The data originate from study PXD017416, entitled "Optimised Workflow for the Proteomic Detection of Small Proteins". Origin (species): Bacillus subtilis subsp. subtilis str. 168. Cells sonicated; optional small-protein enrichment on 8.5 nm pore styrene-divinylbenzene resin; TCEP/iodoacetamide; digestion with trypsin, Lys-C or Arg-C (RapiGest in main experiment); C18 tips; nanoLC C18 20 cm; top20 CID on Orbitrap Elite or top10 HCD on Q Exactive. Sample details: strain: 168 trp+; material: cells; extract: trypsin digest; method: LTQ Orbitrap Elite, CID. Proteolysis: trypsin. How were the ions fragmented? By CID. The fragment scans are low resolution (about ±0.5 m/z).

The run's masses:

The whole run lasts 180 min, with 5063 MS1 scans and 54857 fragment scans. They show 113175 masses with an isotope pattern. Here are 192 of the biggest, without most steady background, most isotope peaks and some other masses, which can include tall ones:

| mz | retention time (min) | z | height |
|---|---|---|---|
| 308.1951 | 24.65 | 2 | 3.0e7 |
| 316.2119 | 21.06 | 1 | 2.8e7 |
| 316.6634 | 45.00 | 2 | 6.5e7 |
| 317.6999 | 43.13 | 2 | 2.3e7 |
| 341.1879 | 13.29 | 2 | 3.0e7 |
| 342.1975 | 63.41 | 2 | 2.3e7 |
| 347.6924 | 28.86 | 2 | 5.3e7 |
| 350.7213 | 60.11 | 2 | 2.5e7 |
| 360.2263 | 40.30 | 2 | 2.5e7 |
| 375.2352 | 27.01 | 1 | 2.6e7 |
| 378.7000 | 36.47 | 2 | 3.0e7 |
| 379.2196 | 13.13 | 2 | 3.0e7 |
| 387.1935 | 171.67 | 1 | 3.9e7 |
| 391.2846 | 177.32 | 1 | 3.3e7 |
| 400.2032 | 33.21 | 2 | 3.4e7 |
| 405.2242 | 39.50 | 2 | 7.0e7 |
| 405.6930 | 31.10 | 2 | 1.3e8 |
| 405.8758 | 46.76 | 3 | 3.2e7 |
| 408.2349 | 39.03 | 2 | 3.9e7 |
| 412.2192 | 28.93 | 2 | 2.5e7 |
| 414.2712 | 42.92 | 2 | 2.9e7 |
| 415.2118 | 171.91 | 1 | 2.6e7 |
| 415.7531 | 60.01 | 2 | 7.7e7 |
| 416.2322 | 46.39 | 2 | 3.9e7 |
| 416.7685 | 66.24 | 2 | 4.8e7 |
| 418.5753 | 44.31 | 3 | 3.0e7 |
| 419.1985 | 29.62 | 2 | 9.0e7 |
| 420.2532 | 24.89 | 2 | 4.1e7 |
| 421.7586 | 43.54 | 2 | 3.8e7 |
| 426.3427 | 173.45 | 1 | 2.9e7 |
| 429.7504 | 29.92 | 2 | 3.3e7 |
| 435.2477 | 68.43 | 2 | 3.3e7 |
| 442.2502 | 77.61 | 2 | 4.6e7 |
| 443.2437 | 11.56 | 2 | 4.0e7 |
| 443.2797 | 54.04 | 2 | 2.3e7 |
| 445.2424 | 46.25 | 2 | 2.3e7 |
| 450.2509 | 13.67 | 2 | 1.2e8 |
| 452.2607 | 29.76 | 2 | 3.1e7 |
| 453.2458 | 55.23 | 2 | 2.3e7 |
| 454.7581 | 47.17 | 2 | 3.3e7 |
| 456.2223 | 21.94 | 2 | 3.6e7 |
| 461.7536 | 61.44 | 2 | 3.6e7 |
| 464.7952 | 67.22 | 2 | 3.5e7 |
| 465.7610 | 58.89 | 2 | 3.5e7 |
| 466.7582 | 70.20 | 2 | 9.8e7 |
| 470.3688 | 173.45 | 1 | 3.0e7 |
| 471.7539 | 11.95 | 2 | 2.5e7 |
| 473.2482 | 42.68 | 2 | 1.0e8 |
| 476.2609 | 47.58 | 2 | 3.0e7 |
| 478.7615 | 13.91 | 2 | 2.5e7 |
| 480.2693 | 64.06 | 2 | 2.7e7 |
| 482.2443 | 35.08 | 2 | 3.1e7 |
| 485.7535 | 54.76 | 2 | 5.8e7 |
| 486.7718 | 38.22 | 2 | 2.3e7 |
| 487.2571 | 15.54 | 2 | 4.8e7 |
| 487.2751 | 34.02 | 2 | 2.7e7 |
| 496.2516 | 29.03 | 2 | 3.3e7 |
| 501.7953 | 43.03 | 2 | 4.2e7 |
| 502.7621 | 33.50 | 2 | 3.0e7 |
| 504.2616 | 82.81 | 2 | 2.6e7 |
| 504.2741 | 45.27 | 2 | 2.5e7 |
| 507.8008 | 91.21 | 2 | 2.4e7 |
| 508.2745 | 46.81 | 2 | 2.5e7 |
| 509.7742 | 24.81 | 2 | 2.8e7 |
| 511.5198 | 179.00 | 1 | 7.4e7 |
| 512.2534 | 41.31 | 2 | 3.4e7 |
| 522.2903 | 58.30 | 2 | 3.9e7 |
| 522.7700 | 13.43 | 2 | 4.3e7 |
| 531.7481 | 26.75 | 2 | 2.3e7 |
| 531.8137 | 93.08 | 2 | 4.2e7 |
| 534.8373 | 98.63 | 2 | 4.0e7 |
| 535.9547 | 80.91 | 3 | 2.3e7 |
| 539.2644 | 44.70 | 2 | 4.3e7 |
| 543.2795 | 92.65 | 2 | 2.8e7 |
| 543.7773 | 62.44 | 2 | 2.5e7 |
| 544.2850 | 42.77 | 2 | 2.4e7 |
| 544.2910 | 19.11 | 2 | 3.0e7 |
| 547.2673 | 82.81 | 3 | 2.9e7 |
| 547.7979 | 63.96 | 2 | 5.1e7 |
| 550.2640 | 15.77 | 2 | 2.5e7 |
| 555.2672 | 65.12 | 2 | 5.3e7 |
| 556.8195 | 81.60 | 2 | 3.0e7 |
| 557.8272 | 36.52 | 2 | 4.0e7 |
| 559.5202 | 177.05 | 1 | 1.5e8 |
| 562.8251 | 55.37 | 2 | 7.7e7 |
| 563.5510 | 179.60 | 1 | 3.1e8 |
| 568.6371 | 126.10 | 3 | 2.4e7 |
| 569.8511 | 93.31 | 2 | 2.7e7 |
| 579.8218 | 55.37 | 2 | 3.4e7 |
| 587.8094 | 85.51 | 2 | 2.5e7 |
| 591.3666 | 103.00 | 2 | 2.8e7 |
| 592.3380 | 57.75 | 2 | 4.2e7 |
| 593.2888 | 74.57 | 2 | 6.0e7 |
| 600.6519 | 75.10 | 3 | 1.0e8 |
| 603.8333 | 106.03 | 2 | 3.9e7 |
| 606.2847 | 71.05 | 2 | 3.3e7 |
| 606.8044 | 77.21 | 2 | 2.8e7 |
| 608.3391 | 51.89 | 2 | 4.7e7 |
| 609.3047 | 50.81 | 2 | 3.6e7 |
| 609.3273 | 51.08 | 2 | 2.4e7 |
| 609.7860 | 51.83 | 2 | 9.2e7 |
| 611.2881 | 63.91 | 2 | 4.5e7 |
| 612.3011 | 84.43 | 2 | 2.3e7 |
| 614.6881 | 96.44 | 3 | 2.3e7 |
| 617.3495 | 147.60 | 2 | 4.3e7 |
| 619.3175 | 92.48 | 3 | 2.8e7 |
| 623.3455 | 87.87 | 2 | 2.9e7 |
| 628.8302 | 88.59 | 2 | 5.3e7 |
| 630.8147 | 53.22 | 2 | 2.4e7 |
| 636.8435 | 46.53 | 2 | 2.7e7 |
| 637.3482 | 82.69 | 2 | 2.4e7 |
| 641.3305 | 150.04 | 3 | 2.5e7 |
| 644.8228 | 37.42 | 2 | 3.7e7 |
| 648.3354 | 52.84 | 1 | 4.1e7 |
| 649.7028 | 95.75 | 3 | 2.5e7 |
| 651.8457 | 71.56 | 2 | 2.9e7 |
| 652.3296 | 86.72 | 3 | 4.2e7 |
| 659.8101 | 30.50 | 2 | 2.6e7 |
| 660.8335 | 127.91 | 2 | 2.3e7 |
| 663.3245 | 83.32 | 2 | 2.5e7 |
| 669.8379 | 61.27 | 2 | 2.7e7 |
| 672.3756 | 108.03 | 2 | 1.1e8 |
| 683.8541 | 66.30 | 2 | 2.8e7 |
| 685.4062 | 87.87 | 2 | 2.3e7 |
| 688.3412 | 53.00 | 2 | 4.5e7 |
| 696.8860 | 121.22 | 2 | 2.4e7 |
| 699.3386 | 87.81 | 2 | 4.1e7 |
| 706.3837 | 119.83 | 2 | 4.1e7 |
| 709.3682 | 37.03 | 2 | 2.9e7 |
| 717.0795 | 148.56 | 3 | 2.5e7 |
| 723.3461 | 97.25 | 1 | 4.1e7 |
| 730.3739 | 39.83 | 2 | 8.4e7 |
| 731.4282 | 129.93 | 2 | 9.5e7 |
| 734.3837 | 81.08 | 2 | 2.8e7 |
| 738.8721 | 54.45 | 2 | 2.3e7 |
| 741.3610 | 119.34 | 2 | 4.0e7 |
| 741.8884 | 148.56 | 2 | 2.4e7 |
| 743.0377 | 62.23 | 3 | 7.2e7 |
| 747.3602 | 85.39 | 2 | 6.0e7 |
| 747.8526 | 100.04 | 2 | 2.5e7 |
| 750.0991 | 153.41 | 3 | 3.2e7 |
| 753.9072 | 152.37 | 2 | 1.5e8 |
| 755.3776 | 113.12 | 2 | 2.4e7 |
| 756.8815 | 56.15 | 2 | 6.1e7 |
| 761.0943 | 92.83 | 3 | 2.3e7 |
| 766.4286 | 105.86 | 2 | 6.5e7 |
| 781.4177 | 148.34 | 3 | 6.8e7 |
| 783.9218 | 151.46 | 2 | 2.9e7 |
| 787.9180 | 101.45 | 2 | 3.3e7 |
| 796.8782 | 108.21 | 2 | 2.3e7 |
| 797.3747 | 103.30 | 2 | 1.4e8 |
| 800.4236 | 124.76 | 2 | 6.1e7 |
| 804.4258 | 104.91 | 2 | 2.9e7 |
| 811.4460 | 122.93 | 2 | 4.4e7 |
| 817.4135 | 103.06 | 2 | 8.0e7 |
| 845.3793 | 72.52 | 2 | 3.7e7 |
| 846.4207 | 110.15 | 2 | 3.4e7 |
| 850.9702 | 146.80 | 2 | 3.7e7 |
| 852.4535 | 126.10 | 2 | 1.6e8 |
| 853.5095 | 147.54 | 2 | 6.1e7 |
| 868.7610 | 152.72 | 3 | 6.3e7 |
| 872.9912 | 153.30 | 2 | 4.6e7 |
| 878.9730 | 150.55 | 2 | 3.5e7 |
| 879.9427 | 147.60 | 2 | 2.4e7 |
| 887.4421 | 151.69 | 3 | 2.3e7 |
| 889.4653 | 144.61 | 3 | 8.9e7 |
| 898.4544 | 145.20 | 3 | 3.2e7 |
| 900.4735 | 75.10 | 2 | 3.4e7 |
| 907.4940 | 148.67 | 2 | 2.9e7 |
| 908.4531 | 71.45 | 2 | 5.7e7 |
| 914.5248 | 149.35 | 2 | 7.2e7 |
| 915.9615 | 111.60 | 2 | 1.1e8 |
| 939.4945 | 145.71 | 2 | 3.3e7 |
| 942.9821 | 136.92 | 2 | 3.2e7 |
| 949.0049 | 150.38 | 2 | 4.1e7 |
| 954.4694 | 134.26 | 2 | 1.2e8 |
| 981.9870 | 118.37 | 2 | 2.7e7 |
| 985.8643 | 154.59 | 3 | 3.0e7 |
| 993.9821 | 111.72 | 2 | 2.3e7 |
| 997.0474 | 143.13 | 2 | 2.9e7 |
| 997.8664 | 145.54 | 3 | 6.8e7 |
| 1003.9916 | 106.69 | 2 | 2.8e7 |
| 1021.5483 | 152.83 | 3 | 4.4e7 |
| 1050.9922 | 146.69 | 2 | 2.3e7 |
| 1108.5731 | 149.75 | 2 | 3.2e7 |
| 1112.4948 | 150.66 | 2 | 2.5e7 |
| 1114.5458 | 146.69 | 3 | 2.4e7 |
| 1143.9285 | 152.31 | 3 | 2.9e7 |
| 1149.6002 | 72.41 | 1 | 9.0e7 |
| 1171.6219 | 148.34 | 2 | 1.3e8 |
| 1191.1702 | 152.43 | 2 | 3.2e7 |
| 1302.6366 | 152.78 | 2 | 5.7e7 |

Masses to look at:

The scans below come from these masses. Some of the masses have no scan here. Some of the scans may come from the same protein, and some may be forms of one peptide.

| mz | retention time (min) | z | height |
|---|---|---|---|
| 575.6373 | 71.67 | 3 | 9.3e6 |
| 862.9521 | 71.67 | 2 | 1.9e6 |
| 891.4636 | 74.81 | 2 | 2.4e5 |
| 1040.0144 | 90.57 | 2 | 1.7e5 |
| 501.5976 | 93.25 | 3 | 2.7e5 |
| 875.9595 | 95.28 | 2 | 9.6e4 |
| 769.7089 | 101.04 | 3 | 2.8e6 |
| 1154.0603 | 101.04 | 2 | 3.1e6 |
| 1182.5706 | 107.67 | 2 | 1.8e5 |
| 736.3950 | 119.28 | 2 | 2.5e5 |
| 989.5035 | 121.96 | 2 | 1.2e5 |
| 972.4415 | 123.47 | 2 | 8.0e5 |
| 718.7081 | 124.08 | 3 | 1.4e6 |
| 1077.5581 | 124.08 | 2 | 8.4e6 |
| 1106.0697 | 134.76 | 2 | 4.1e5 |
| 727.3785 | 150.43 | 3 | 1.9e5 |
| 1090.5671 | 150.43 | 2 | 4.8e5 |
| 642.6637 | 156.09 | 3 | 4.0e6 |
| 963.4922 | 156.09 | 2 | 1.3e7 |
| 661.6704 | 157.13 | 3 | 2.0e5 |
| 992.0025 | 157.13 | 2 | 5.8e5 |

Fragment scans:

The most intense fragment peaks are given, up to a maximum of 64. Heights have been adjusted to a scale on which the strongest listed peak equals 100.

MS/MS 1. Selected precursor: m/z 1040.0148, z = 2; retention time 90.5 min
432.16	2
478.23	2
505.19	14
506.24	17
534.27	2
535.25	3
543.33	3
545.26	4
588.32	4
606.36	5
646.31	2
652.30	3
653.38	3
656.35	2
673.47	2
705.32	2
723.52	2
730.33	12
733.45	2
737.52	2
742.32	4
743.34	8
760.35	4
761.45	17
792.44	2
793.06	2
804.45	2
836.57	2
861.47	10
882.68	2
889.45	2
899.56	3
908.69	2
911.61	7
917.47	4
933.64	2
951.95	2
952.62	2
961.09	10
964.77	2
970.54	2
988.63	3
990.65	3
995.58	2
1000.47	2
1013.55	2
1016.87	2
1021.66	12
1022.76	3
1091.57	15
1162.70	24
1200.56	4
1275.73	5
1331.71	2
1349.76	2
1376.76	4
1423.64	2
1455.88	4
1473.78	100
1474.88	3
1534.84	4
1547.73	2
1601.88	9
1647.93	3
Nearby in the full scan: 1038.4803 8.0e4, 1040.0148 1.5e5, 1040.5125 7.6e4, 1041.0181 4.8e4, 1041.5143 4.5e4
Rank 1: SAVGYQPTLATEMGQLQER
Assignment confidence: very high
Peaks accounted for:
545.26: y4
588.32: b6-H2O
606.36: b6
673.47: y5
730.33: y6
737.52: y13²⁺
792.44: y14-H2O²⁺
804.45: b8
861.47: y7
899.56: b9-H2O
911.61: y16²⁺
917.47: b9
961.09: y17²⁺
970.54: b10-H2O
988.63: b10
990.65: y8
1091.57: y9
1162.70: y10
1200.56: b12-H2O
1275.73: y11
1331.71: b13-H2O
1349.76: b13
1376.76: y12
1455.88: y13-H2O
1473.78: y13
1474.88: y13 isotope
1534.84: b15
1601.88: y14
1647.93: b16

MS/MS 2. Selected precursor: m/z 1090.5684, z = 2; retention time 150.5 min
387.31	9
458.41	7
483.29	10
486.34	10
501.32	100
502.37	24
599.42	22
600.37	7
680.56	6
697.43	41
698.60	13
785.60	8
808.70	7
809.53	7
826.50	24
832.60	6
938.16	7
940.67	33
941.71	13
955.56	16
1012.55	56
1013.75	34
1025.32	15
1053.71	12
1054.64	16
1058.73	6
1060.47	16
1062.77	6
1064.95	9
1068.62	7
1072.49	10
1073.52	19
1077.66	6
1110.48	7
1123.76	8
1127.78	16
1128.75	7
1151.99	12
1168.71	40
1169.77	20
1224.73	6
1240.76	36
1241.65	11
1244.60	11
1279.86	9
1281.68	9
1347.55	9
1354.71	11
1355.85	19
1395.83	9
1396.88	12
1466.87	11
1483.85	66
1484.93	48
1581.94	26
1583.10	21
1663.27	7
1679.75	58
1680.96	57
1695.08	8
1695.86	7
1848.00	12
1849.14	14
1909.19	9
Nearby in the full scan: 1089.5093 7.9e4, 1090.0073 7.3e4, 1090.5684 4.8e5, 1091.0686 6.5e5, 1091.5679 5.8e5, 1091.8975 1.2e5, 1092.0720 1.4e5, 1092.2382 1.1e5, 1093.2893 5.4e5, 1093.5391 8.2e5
Rank 1: (+26)-VFNVLGENIDLNEPVPADAK
Assignment confidence: high
Peaks accounted for:
387.31: b3
458.41: a4
483.29: y5-H2O
486.34: b4
501.32: y5
502.37: y5 isotope
599.42: b5
600.37: y6
680.56: y7-NH3
697.43: y7
785.60: b7
826.50: y8
940.67: y9
941.71: y9 isotope
1012.55: b9
1013.75: b9 isotope
1053.71: y10
1110.48: b10-NH3
1127.78: b10
1128.75: b10 isotope
1168.71: y11
1169.77: y11 isotope
1240.76: b11
1241.65: b11 isotope
1281.68: y12
1354.71: b12
1395.83: y13
1466.87: b13-NH3
1483.85: b13
1484.93: b13 isotope
1581.94: y15
1583.10: y15 isotope
1679.75: b15
1695.08: y16
1848.00: b17
1849.14: b17 isotope

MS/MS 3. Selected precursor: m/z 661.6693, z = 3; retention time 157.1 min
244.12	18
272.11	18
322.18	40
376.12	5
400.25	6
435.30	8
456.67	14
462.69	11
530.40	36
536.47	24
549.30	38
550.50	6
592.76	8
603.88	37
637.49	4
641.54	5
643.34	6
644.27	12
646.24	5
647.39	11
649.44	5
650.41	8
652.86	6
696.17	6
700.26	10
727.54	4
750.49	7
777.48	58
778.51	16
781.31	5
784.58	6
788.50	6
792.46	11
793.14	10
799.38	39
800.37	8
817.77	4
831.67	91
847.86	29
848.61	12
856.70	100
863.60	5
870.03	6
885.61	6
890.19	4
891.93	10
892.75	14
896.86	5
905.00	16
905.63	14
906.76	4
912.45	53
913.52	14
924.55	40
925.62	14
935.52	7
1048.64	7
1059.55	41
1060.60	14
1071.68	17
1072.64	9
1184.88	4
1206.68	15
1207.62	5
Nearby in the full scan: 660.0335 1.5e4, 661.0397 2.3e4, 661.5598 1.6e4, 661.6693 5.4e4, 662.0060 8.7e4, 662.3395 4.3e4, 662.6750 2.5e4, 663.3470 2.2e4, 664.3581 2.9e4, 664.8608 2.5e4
Rank 1: (cam)-DVQGQDVLFFIDNIFR
Assignment confidence: moderate
Not ruled out: D(cam)VQGQDVLFFIDNIFR (very low)
Too few site-determining ions to place the modification firmly.
Peaks accounted for, taking the likeliest candidate:
244.12: a2
272.11: b2
322.18: y2
400.25: b3
435.30: y3
456.67: b8²⁺
462.69: y7²⁺
530.40: b9²⁺
536.47: y8²⁺
549.30: y4
550.50: y4 isotope
592.76: y9²⁺
603.88: b10²⁺
647.39: y5-NH3
700.26: b6
777.48: y6
778.51: y6 isotope
781.31: b7-H2O
792.46: y13²⁺
799.38: b7
800.37: b7 isotope
831.67: b14²⁺
856.70: y14²⁺
905.00: b15²⁺
912.45: b8
913.52: b8 isotope
924.55: y7
925.62: y7 isotope
1059.55: b9
1060.60: b9 isotope
1071.68: y8
1072.64: y8 isotope
1206.68: b10
1207.62: b10 isotope

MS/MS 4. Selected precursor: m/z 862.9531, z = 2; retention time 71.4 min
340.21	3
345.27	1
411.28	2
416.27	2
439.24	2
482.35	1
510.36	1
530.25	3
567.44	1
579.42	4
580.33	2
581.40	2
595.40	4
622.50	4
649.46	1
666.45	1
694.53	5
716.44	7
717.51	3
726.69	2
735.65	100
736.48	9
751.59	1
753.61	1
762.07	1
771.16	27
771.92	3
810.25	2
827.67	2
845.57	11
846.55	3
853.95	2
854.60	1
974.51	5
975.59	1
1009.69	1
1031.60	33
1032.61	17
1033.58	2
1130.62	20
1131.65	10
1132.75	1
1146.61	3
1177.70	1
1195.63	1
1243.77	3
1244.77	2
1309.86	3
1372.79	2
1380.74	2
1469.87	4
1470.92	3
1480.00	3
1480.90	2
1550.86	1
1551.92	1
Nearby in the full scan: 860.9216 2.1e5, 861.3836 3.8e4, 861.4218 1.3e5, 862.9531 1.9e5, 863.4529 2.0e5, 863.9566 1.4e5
Rank 1: ALAPEIVGEEHYAVAR
Assignment confidence: very high
Peaks accounted for:
579.42: y5
580.33: y5 isotope
595.40: b6
622.50: y11²⁺
694.53: b7
716.44: y6
717.51: y6 isotope
735.65: y13²⁺
771.16: y14²⁺
845.57: y7
846.55: y7 isotope
853.95: precursor-H2O²⁺
974.51: y8
975.59: y8 isotope
1031.60: y9
1032.61: y9 isotope
1130.62: y10
1131.65: y10 isotope
1146.61: b11
1243.77: y11
1244.77: y11 isotope
1309.86: b12
1372.79: y12
1380.74: b13
1469.87: y13
1470.92: y13 isotope
1480.00: b14
1480.90: b14 isotope
1550.86: b15
1551.92: b15 isotope

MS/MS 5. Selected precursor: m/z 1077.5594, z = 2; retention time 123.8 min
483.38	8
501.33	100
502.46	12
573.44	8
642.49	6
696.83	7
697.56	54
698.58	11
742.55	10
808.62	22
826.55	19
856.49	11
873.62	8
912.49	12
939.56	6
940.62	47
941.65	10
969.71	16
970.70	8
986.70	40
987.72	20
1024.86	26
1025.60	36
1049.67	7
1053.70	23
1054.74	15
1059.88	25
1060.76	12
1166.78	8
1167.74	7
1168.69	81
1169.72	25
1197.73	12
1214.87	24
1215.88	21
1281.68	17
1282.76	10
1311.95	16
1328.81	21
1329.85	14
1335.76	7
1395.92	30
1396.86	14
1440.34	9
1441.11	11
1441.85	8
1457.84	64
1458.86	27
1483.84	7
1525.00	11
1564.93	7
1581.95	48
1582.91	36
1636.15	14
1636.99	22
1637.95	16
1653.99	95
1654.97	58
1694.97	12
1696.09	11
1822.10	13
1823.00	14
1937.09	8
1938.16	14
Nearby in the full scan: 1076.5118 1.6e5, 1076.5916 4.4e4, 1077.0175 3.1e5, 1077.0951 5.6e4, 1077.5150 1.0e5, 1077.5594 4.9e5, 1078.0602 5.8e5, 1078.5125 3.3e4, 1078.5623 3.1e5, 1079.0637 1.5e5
Relative to scan 2, this peptide measures about 26.02 Da lighter. Shared peaks include that scan's y8, y9, y10, y11, y12, y13, y15 and y16. Shifted by that mass: scan 2's b5 to 573.44, b9 to 986.70, b11 to 1214.87, b12 to 1328.81, b13 to 1457.84.
Rank 1: VFNVLGENIDLNEPVPADAK
Assignment confidence: very high
Peaks accounted for:
483.38: y5-H2O
501.33: y5
502.46: y5 isotope
573.44: b5
697.56: y7
698.58: y7 isotope
742.55: b7-NH3
808.62: y8-H2O
826.55: y8
856.49: b8-NH3
873.62: b8
940.62: y9
941.65: y9 isotope
969.71: b9-NH3
970.70: b9-NH3 isotope
986.70: b9
987.72: b9 isotope
1053.70: y10
1054.74: y10 isotope
1168.69: y11
1169.72: y11 isotope
1197.73: b11-NH3
1214.87: b11
1215.88: b11 isotope
1281.68: y12
1282.76: y12 isotope
1328.81: b12
1329.85: b12 isotope
1395.92: y13
1396.86: y13 isotope
1457.84: b13
1458.86: b13 isotope
1525.00: y14
1564.93: y15-NH3
1581.95: y15
1582.91: y15 isotope
1636.99: b15-NH3
1637.95: b15-NH3 isotope
1653.99: b15
1654.97: b15 isotope
1694.97: y16
1696.09: y16 isotope
1822.10: b17
1823.00: b17 isotope
1937.09: b18

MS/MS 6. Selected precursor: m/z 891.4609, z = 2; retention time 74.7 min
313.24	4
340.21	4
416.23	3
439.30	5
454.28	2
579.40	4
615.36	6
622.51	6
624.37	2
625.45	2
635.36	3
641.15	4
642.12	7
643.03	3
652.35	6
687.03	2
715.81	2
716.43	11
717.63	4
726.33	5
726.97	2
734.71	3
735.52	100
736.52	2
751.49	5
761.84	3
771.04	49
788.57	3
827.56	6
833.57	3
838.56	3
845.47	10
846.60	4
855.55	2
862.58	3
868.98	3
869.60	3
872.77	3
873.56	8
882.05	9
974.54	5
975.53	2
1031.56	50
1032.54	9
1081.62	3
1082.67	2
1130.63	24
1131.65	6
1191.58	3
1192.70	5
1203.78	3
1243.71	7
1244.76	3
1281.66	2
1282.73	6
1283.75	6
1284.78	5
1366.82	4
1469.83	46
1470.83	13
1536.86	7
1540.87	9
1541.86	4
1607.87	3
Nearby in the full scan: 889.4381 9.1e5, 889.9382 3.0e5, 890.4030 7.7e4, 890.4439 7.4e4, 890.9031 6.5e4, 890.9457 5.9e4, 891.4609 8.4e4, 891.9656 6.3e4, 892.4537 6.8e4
Compared with scan 4, the neutral mass is about 57.02 Da heavier. The peaks in common include that scan's y8, y9, y10, y11, y11²⁺, y13, y13²⁺ and y14²⁺. Shifted by that mass: scan 4's b6 to 652.35, b7 to 751.49, b11 to 1203.78, b12 to 1366.82, b14 to 1536.86.
Rank 1: (cam)-ALAPEIVGEEHYAVAR
Assignment confidence: moderate
Peaks accounted for:
313.24: b3
416.23: y4
579.40: y5
622.51: y11²⁺
624.37: a6
652.35: b6
687.03: y12²⁺
716.43: y6
735.52: y13²⁺
751.49: b7
771.04: y14²⁺
845.47: y7
846.60: y7 isotope
882.05: precursor-H2O²⁺
974.54: y8
975.53: y8 isotope
1031.56: y9
1032.54: y9 isotope
1130.63: y10
1131.65: y10 isotope
1203.78: b11
1243.71: y11
1244.76: y11 isotope
1366.82: b12
1469.83: y13
1470.83: y13 isotope
1536.86: b14
1540.87: y14
1541.86: y14 isotope
1607.87: b15

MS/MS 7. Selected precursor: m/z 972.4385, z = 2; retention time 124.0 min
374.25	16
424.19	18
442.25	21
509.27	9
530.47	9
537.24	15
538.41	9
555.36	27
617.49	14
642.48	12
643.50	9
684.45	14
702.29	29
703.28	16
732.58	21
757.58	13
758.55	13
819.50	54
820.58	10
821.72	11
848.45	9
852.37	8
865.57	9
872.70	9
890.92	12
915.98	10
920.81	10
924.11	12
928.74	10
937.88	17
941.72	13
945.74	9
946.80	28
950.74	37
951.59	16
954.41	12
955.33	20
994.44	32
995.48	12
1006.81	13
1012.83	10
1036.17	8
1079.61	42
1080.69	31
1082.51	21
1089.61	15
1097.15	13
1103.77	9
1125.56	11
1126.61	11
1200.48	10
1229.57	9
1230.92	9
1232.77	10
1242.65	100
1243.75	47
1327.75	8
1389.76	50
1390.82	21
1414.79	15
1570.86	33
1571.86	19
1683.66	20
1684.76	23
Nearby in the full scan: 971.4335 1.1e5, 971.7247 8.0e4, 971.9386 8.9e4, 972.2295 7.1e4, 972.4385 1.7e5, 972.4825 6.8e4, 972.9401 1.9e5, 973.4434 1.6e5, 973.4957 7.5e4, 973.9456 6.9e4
Rank 1: (+26)-EGNDLFYEMSDSGVINK
Assignment confidence: moderate
Peaks accounted for:
374.25: y3
424.19: b4-H2O
442.25: b4
530.47: y5
537.24: b5-H2O
555.36: b5
617.49: y6
684.45: b6-H2O
702.29: b6
703.28: b6 isotope
732.58: y7
819.50: y8
820.58: y8 isotope
848.45: b7-NH3
865.57: b7
950.74: y9
951.59: y9 isotope
994.44: b8
995.48: b8 isotope
1079.61: y10
1080.69: y10 isotope
1125.56: b9
1242.65: y11
1243.75: y11 isotope
1327.75: b11
1389.76: y12
1390.82: y12 isotope
1414.79: b12
1570.86: b14
1571.86: b14 isotope
1683.66: b15
1684.76: b15 isotope

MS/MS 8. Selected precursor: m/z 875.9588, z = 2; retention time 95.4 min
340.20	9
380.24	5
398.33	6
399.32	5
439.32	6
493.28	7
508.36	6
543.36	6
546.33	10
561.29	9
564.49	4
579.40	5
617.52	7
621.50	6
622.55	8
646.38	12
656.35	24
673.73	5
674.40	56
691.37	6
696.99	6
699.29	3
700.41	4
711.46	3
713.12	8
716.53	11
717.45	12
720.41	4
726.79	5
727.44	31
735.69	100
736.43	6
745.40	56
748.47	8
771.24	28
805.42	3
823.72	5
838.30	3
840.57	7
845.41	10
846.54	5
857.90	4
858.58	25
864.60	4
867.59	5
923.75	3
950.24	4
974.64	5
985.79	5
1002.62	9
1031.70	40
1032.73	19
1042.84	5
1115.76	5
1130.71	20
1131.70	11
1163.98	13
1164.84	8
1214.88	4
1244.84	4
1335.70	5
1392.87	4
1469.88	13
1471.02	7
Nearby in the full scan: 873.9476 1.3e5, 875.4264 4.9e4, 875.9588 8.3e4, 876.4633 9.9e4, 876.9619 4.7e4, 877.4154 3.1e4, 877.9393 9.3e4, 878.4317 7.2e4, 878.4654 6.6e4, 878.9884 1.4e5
Relative to scan 4, the neutral mass is about 26.01 Da heavier. Recurring here: scan 4's y7, y8, y9, y10, y11²⁺, y13, y13²⁺ and y14²⁺. Shifted by that mass: that scan's b6 to 621.50, b7 to 720.41, b12 to 1335.70.
Rank 1: (+26)-ALAPEIVGEEHYAVAR
Assignment confidence: high
Peaks accounted for:
398.33: y4-H2O
508.36: b5
579.40: y5
621.50: b6
622.55: y11²⁺
716.53: y6
720.41: b7
735.69: y13²⁺
771.24: y14²⁺
845.41: y7
846.54: y7 isotope
974.64: y8
1031.70: y9
1032.73: y9 isotope
1130.71: y10
1131.70: y10 isotope
1335.70: b12
1469.88: y13
1471.02: y13 isotope

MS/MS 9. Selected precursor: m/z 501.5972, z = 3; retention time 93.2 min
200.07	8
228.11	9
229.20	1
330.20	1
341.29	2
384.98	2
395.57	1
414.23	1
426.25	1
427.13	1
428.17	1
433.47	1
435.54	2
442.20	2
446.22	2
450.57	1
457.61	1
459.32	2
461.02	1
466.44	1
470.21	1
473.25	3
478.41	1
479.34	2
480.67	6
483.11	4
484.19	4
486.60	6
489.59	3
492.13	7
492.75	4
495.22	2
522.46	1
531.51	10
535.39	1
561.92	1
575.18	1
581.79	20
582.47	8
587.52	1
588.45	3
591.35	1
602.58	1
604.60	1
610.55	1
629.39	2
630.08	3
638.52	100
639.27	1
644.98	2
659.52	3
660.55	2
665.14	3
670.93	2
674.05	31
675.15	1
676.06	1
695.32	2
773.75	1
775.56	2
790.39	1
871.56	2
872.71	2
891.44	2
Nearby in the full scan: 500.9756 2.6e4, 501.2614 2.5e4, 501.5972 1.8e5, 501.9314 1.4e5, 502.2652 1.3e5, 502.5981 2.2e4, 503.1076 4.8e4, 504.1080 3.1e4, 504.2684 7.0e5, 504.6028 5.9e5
Rank 1: (cam)-VALTGLTMAEHFR
Assignment confidence: high
Peaks accounted for:
200.07: a2
228.11: b2
341.29: b3
446.22: y7²⁺
531.51: y9²⁺
581.79: y10²⁺
588.45: y4
638.52: y11²⁺
659.52: y5
674.05: y12²⁺

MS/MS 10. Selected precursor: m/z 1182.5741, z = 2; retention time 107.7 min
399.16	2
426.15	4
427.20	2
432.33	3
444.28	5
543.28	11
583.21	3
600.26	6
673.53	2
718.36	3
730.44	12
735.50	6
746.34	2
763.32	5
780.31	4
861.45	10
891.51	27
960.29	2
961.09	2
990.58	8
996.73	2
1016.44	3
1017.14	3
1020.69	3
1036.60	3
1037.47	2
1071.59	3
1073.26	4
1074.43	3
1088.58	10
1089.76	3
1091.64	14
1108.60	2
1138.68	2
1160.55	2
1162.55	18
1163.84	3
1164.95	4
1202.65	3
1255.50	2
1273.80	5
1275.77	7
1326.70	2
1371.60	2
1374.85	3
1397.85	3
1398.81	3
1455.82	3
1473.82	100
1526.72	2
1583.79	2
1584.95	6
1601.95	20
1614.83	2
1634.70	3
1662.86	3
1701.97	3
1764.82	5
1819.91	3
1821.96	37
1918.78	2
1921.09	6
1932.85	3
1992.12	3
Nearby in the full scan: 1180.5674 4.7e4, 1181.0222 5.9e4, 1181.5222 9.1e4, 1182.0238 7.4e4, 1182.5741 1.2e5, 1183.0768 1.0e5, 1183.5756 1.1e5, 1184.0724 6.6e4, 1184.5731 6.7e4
Compared with scan 1, the neutral mass is about 285.12 Da heavier. The peaks in common include scan 1's y6, y7, y8, y9, y10, y11, y13 and y14. Shifted by that mass: scan 1's b6 to 891.51 (b8 here), b9 to 1202.65 (b11 here), b10 to 1273.80 (b12 here), b13 to 1634.70 (b15 here), b15 to 1819.91 (b17 here).
Rank 1: (cam)-MPSAVGYQPTLATEMGQLQER
Assignment confidence: moderate
Not ruled out: M(cam)PSAVGYQPTLATEMGQLQER (very low)
Too few site-determining ions to place the modification firmly.
Peaks accounted for, taking the likeliest candidate:
426.15: b4-H2O
432.33: y3
444.28: b4
543.28: b5
600.26: b6
673.53: y5
730.44: y6
735.50: a7
763.32: b7
861.45: y7
891.51: b8
990.58: y8
996.73: y18²⁺
1071.59: b10-H2O
1088.58: y20²⁺
1091.64: y9
1162.55: y10
1202.65: b11
1273.80: b12
1275.77: y11
1374.85: b13
1455.82: y13-H2O
1473.82: y13
1583.79: y14-H2O
1584.95: y14-NH3
1601.95: y14
1634.70: b15
1764.82: y15
1819.91: b17
1821.96: y16
1921.09: y17
1932.85: b18
1992.12: y18

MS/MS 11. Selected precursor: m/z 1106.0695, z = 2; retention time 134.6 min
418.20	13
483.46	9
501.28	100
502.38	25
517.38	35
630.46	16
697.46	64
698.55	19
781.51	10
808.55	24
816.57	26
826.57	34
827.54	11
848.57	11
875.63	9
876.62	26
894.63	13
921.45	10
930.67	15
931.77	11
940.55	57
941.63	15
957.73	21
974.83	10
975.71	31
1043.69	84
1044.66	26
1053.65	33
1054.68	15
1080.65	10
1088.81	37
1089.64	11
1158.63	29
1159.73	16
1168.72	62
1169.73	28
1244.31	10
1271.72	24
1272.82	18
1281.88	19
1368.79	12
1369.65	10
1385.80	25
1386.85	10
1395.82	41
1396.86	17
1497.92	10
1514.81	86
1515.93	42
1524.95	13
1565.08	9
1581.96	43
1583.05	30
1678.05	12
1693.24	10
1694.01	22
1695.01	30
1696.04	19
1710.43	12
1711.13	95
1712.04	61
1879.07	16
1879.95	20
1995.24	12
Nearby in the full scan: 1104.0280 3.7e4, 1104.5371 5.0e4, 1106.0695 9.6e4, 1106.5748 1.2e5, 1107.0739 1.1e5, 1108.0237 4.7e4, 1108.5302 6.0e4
Against scan 5, this peptide measures about 57.02 Da heavier. Recurring here: that scan's y9, y10, y11, y12, y13, y14, y15 and y16. Shifted by that mass: that scan's b5 to 630.46, b8 to 930.67, b9 to 1043.69, b11 to 1271.72, b12 to 1385.80.
Rank 1: (cam)-VFNVLGENIDLNEPVPADAK
Assignment confidence: moderate
Peaks accounted for:
418.20: b3
483.46: y5-H2O
501.28: y5
502.38: y5 isotope
517.38: b4
630.46: b5
697.46: y7
698.55: y7 isotope
808.55: y8-H2O
816.57: b7
826.57: y8
827.54: y8 isotope
930.67: b8
931.77: b8 isotope
940.55: y9
941.63: y9 isotope
1043.69: b9
1044.66: b9 isotope
1053.65: y10
1054.68: y10 isotope
1158.63: b10
1159.73: b10 isotope
1168.72: y11
1169.73: y11 isotope
1271.72: b11
1272.82: b11 isotope
1281.88: y12
1368.79: b12-NH3
1369.65: b12-NH3 isotope
1385.80: b12
1386.85: b12 isotope
1395.82: y13
1396.86: y13 isotope
1497.92: b13-NH3
1514.81: b13
1515.93: b13 isotope
1524.95: y14
1581.96: y15
1583.05: y15 isotope
1694.01: b15-NH3
1695.01: y16
1696.04: y16 isotope
1711.13: b15
1712.04: b15 isotope
1879.07: b17
1879.95: b17 isotope

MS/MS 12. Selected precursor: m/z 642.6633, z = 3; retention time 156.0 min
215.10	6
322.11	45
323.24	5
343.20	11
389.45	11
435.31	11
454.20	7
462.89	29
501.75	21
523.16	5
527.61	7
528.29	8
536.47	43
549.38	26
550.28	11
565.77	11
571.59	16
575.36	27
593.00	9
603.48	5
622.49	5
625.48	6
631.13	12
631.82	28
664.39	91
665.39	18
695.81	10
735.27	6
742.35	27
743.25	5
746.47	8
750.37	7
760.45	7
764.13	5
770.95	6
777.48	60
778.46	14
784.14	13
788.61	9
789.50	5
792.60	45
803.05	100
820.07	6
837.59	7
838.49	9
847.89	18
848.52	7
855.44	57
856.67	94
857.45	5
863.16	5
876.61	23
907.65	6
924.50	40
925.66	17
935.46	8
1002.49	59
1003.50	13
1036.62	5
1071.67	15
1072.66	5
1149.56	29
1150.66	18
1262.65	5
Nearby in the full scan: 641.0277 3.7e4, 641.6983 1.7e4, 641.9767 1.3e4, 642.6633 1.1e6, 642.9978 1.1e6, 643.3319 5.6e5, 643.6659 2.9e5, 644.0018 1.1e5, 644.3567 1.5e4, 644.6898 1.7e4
Rank 1: DVQGQDVLFFIDNIFR
Assignment confidence: very high
Peaks accounted for:
215.10: b2
322.11: y2
343.20: b3
389.45: y6²⁺
435.31: y3
462.89: y7²⁺
501.75: b9²⁺
528.29: b5
536.47: y8²⁺
549.38: y4
550.28: y4 isotope
575.36: b10²⁺
593.00: y9²⁺
631.82: b11²⁺
664.39: y5
665.39: y5 isotope
742.35: b7
743.25: b7 isotope
746.47: b13²⁺
760.45: y6-NH3
764.13: y12²⁺
777.48: y6
778.46: y6 isotope
792.60: y13²⁺
803.05: b14²⁺
855.44: b8
856.67: y14²⁺
876.61: b15²⁺
924.50: y7
925.66: y7 isotope
1002.49: b9
1003.50: b9 isotope
1071.67: y8
1072.66: y8 isotope
1149.56: b10
1150.66: b10 isotope
1262.65: b11

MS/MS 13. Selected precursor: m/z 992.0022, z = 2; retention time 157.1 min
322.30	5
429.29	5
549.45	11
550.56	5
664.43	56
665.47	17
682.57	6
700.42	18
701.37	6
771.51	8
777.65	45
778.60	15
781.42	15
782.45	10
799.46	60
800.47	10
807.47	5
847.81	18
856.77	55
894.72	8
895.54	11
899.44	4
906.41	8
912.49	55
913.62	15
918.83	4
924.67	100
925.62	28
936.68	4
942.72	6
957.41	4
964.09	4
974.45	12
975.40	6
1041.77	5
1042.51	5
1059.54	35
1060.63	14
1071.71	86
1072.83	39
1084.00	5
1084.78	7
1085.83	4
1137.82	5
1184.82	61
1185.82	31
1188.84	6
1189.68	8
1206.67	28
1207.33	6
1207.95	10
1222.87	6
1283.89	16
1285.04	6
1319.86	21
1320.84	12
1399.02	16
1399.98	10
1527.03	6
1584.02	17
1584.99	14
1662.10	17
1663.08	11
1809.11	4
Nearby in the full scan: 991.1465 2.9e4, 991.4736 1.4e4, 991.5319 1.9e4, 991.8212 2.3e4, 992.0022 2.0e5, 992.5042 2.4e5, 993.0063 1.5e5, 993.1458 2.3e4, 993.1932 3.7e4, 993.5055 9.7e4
Rank 1: D(cam)VQGQDVLFFIDNIFR
Assignment confidence: very low
Not ruled out: (cam)-DVQGQDVLFFIDNIFR (very low)
Too few site-determining ions to place the modification firmly.
Peaks accounted for, taking the likeliest candidate:
322.30: y2
429.29: a4
549.45: y4
550.56: y4 isotope
664.43: y5
665.47: y5 isotope
682.57: b6-H2O
700.42: b6
701.37: b6 isotope
771.51: a7
777.65: y6
778.60: y6 isotope
781.42: b7-H2O
799.46: b7
800.47: b7 isotope
847.81: y14-H2O²⁺
856.77: y14²⁺
894.72: b8-H2O
895.54: b8-NH3
906.41: y15²⁺
912.49: b8
913.62: b8 isotope
924.67: y7
925.62: y7 isotope
1041.77: b9-H2O
1042.51: b9-NH3
1059.54: b9
1060.63: b9 isotope
1071.71: y8
1072.83: y8 isotope
1184.82: y9
1185.82: y9 isotope
1188.84: b10-H2O
1189.68: b10-NH3
1206.67: b10
1283.89: y10
1285.04: y10 isotope
1319.86: b11
1320.84: b11 isotope
1399.02: y11
1399.98: y11 isotope
1527.03: y12
1584.02: y13
1584.99: y13 isotope
1662.10: b14
1663.08: b14 isotope
1809.11: b15

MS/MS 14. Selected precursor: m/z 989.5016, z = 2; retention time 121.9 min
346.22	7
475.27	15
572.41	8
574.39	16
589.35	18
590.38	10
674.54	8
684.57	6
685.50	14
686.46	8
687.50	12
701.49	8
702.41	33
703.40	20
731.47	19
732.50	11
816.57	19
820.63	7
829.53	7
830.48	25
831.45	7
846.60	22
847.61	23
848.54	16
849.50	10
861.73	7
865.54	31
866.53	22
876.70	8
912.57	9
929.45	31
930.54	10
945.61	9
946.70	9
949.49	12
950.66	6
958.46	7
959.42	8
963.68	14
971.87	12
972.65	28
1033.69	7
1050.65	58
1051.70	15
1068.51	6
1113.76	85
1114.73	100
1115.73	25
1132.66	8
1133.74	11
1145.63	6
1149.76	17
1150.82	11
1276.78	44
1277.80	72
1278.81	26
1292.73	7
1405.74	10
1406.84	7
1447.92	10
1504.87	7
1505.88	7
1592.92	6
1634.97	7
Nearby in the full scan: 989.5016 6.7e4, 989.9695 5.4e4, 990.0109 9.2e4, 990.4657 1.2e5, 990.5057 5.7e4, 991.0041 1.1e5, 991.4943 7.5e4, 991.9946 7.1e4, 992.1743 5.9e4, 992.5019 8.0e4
Rank 1: unassigned

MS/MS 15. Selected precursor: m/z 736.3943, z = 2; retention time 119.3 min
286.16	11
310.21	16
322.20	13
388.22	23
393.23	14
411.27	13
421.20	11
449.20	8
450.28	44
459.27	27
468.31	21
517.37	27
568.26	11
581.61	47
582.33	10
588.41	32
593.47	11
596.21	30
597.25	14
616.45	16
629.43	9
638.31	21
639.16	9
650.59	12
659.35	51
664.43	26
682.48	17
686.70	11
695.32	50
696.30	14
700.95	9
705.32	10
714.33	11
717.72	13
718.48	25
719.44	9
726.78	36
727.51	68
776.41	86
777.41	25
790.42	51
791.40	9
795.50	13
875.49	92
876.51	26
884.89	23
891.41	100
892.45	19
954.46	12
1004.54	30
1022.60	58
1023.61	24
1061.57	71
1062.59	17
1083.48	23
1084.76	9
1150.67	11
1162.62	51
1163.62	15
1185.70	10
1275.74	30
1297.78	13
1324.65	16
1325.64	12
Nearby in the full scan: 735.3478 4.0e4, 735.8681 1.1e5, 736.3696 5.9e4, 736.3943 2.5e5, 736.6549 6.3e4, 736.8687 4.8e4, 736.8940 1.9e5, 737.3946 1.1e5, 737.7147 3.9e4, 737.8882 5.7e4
Compared with scan 9, the neutral mass is about 31.00 Da lighter. The peaks in common include that scan's y4 and y5. Moved by the same mass: scan 9's b3 to 310.21.
Rank 1: (+26)-VALTGLTMAEHFR
Assignment confidence: high
Peaks accounted for:
310.21: b3
322.20: y2
393.23: b4-H2O
411.27: b4
450.28: b5-H2O
459.27: y3
468.31: b5
581.61: b6 or y10²⁺
588.41: y4
659.35: y5
664.43: b7-H2O
682.48: b7
727.51: precursor-H2O²⁺
790.42: y6
791.40: y6 isotope
795.50: b8-H2O
891.41: y7
892.45: y7 isotope
1004.54: y8
1061.57: y9
1062.59: y9 isotope
1150.67: b11
1162.62: y10
1163.62: y10 isotope
1275.74: y11
1297.78: b12

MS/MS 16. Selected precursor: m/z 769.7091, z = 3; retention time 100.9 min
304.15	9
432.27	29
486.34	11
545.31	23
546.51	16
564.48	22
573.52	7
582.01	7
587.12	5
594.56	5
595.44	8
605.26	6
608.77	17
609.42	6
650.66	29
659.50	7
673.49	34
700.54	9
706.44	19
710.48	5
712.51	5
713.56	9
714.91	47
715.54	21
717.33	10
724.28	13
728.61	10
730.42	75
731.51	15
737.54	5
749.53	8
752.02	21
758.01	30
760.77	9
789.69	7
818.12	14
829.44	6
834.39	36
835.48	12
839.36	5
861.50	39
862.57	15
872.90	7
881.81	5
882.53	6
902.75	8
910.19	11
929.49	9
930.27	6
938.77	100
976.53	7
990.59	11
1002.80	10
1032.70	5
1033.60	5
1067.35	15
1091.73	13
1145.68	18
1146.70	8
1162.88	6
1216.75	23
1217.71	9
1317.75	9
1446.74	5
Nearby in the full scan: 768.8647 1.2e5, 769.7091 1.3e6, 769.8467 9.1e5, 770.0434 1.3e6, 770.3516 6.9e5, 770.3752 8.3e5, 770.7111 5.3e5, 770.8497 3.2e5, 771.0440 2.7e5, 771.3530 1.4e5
Against scan 1, the neutral mass is about 228.09 Da heavier. Shared peaks include that scan's y4, y5, y6, y7, y8, y9 and y13²⁺. Moved by the same mass: that scan's b6 to 834.39 (b8 here), b8 to 1032.70 (b10 here), b9 to 1145.68 (b11 here), b10 to 1216.75 (b12 here).
Rank 1: MPSAVGYQPTLATEMGQLQER
Assignment confidence: very high
Peaks accounted for:
304.15: y2
432.27: y3
486.34: b5
545.31: y4
564.48: b11-H2O²⁺
582.01: y10²⁺
608.77: b12²⁺
650.66: b13-H2O²⁺
659.50: b13²⁺
673.49: y5
706.44: b7
712.51: y6-H2O
714.91: b14-H2O²⁺
724.28: b14²⁺
728.61: y13-H2O²⁺
730.42: y6
731.51: y6 isotope
737.54: y13²⁺
789.69: b15²⁺
818.12: b16²⁺
834.39: b8
835.48: b8 isotope
861.50: y7
862.57: y7 isotope
872.90: b17-H2O²⁺
929.49: b18-H2O²⁺
938.77: b18²⁺
990.59: y8
1002.80: b19²⁺
1032.70: b10
1067.35: b20²⁺
1091.73: y9
1145.68: b11
1146.70: b11 isotope
1216.75: b12
1217.71: b12 isotope
1317.75: b13
1446.74: b14

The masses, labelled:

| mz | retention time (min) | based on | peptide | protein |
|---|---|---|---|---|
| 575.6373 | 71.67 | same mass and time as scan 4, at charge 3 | ALAPEIVGEEHYAVAR | atpD |
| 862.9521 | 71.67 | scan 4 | ALAPEIVGEEHYAVAR | atpD |
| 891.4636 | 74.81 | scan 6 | (cam)-ALAPEIVGEEHYAVAR (uncertain) | atpD, if the peptide is right |
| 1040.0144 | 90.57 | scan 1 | SAVGYQPTLATEMGQLQER | atpD |
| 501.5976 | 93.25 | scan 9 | (cam)-VALTGLTMAEHFR | atpD |
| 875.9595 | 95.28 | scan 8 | (+26)-ALAPEIVGEEHYAVAR | atpD |
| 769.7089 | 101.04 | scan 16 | MPSAVGYQPTLATEMGQLQER | atpD |
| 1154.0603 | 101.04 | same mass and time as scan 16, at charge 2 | MPSAVGYQPTLATEMGQLQER | atpD |
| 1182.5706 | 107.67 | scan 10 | (cam)-MPSAVGYQPTLATEMGQLQER (site uncertain) | atpD |
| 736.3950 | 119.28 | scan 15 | (+26)-VALTGLTMAEHFR | atpD |
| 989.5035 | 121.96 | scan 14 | unknown | - |
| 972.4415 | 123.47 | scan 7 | (+26)-EGNDLFYEMSDSGVINK (uncertain) | atpD, if the peptide is right |
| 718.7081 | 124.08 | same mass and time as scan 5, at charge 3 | VFNVLGENIDLNEPVPADAK | atpD |
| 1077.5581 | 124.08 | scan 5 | VFNVLGENIDLNEPVPADAK | atpD |
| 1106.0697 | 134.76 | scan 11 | (cam)-VFNVLGENIDLNEPVPADAK (uncertain) | atpD, if the peptide is right |
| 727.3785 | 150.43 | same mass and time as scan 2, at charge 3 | (+26)-VFNVLGENIDLNEPVPADAK | atpD |
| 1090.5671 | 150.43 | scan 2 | (+26)-VFNVLGENIDLNEPVPADAK | atpD |
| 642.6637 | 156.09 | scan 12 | DVQGQDVLFFIDNIFR | atpD |
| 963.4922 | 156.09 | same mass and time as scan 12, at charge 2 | DVQGQDVLFFIDNIFR | atpD |
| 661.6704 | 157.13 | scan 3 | (cam)-DVQGQDVLFFIDNIFR (site uncertain) | atpD |
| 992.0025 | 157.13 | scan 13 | D(cam)VQGQDVLFFIDNIFR (only a guess) | atpD, if the peptide is right |

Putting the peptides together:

- Scans 1, 2, 3, 4, 5, 8, 9, 10, 12, 15 and 16: 6 peptides of ATP synthase subunit beta (atpD, P37809). These scans cover residues 95-114, 228-256, 271-291 and 353-368 of its 473 residues. Scans 6, 7, 11 and 13 may belong here too.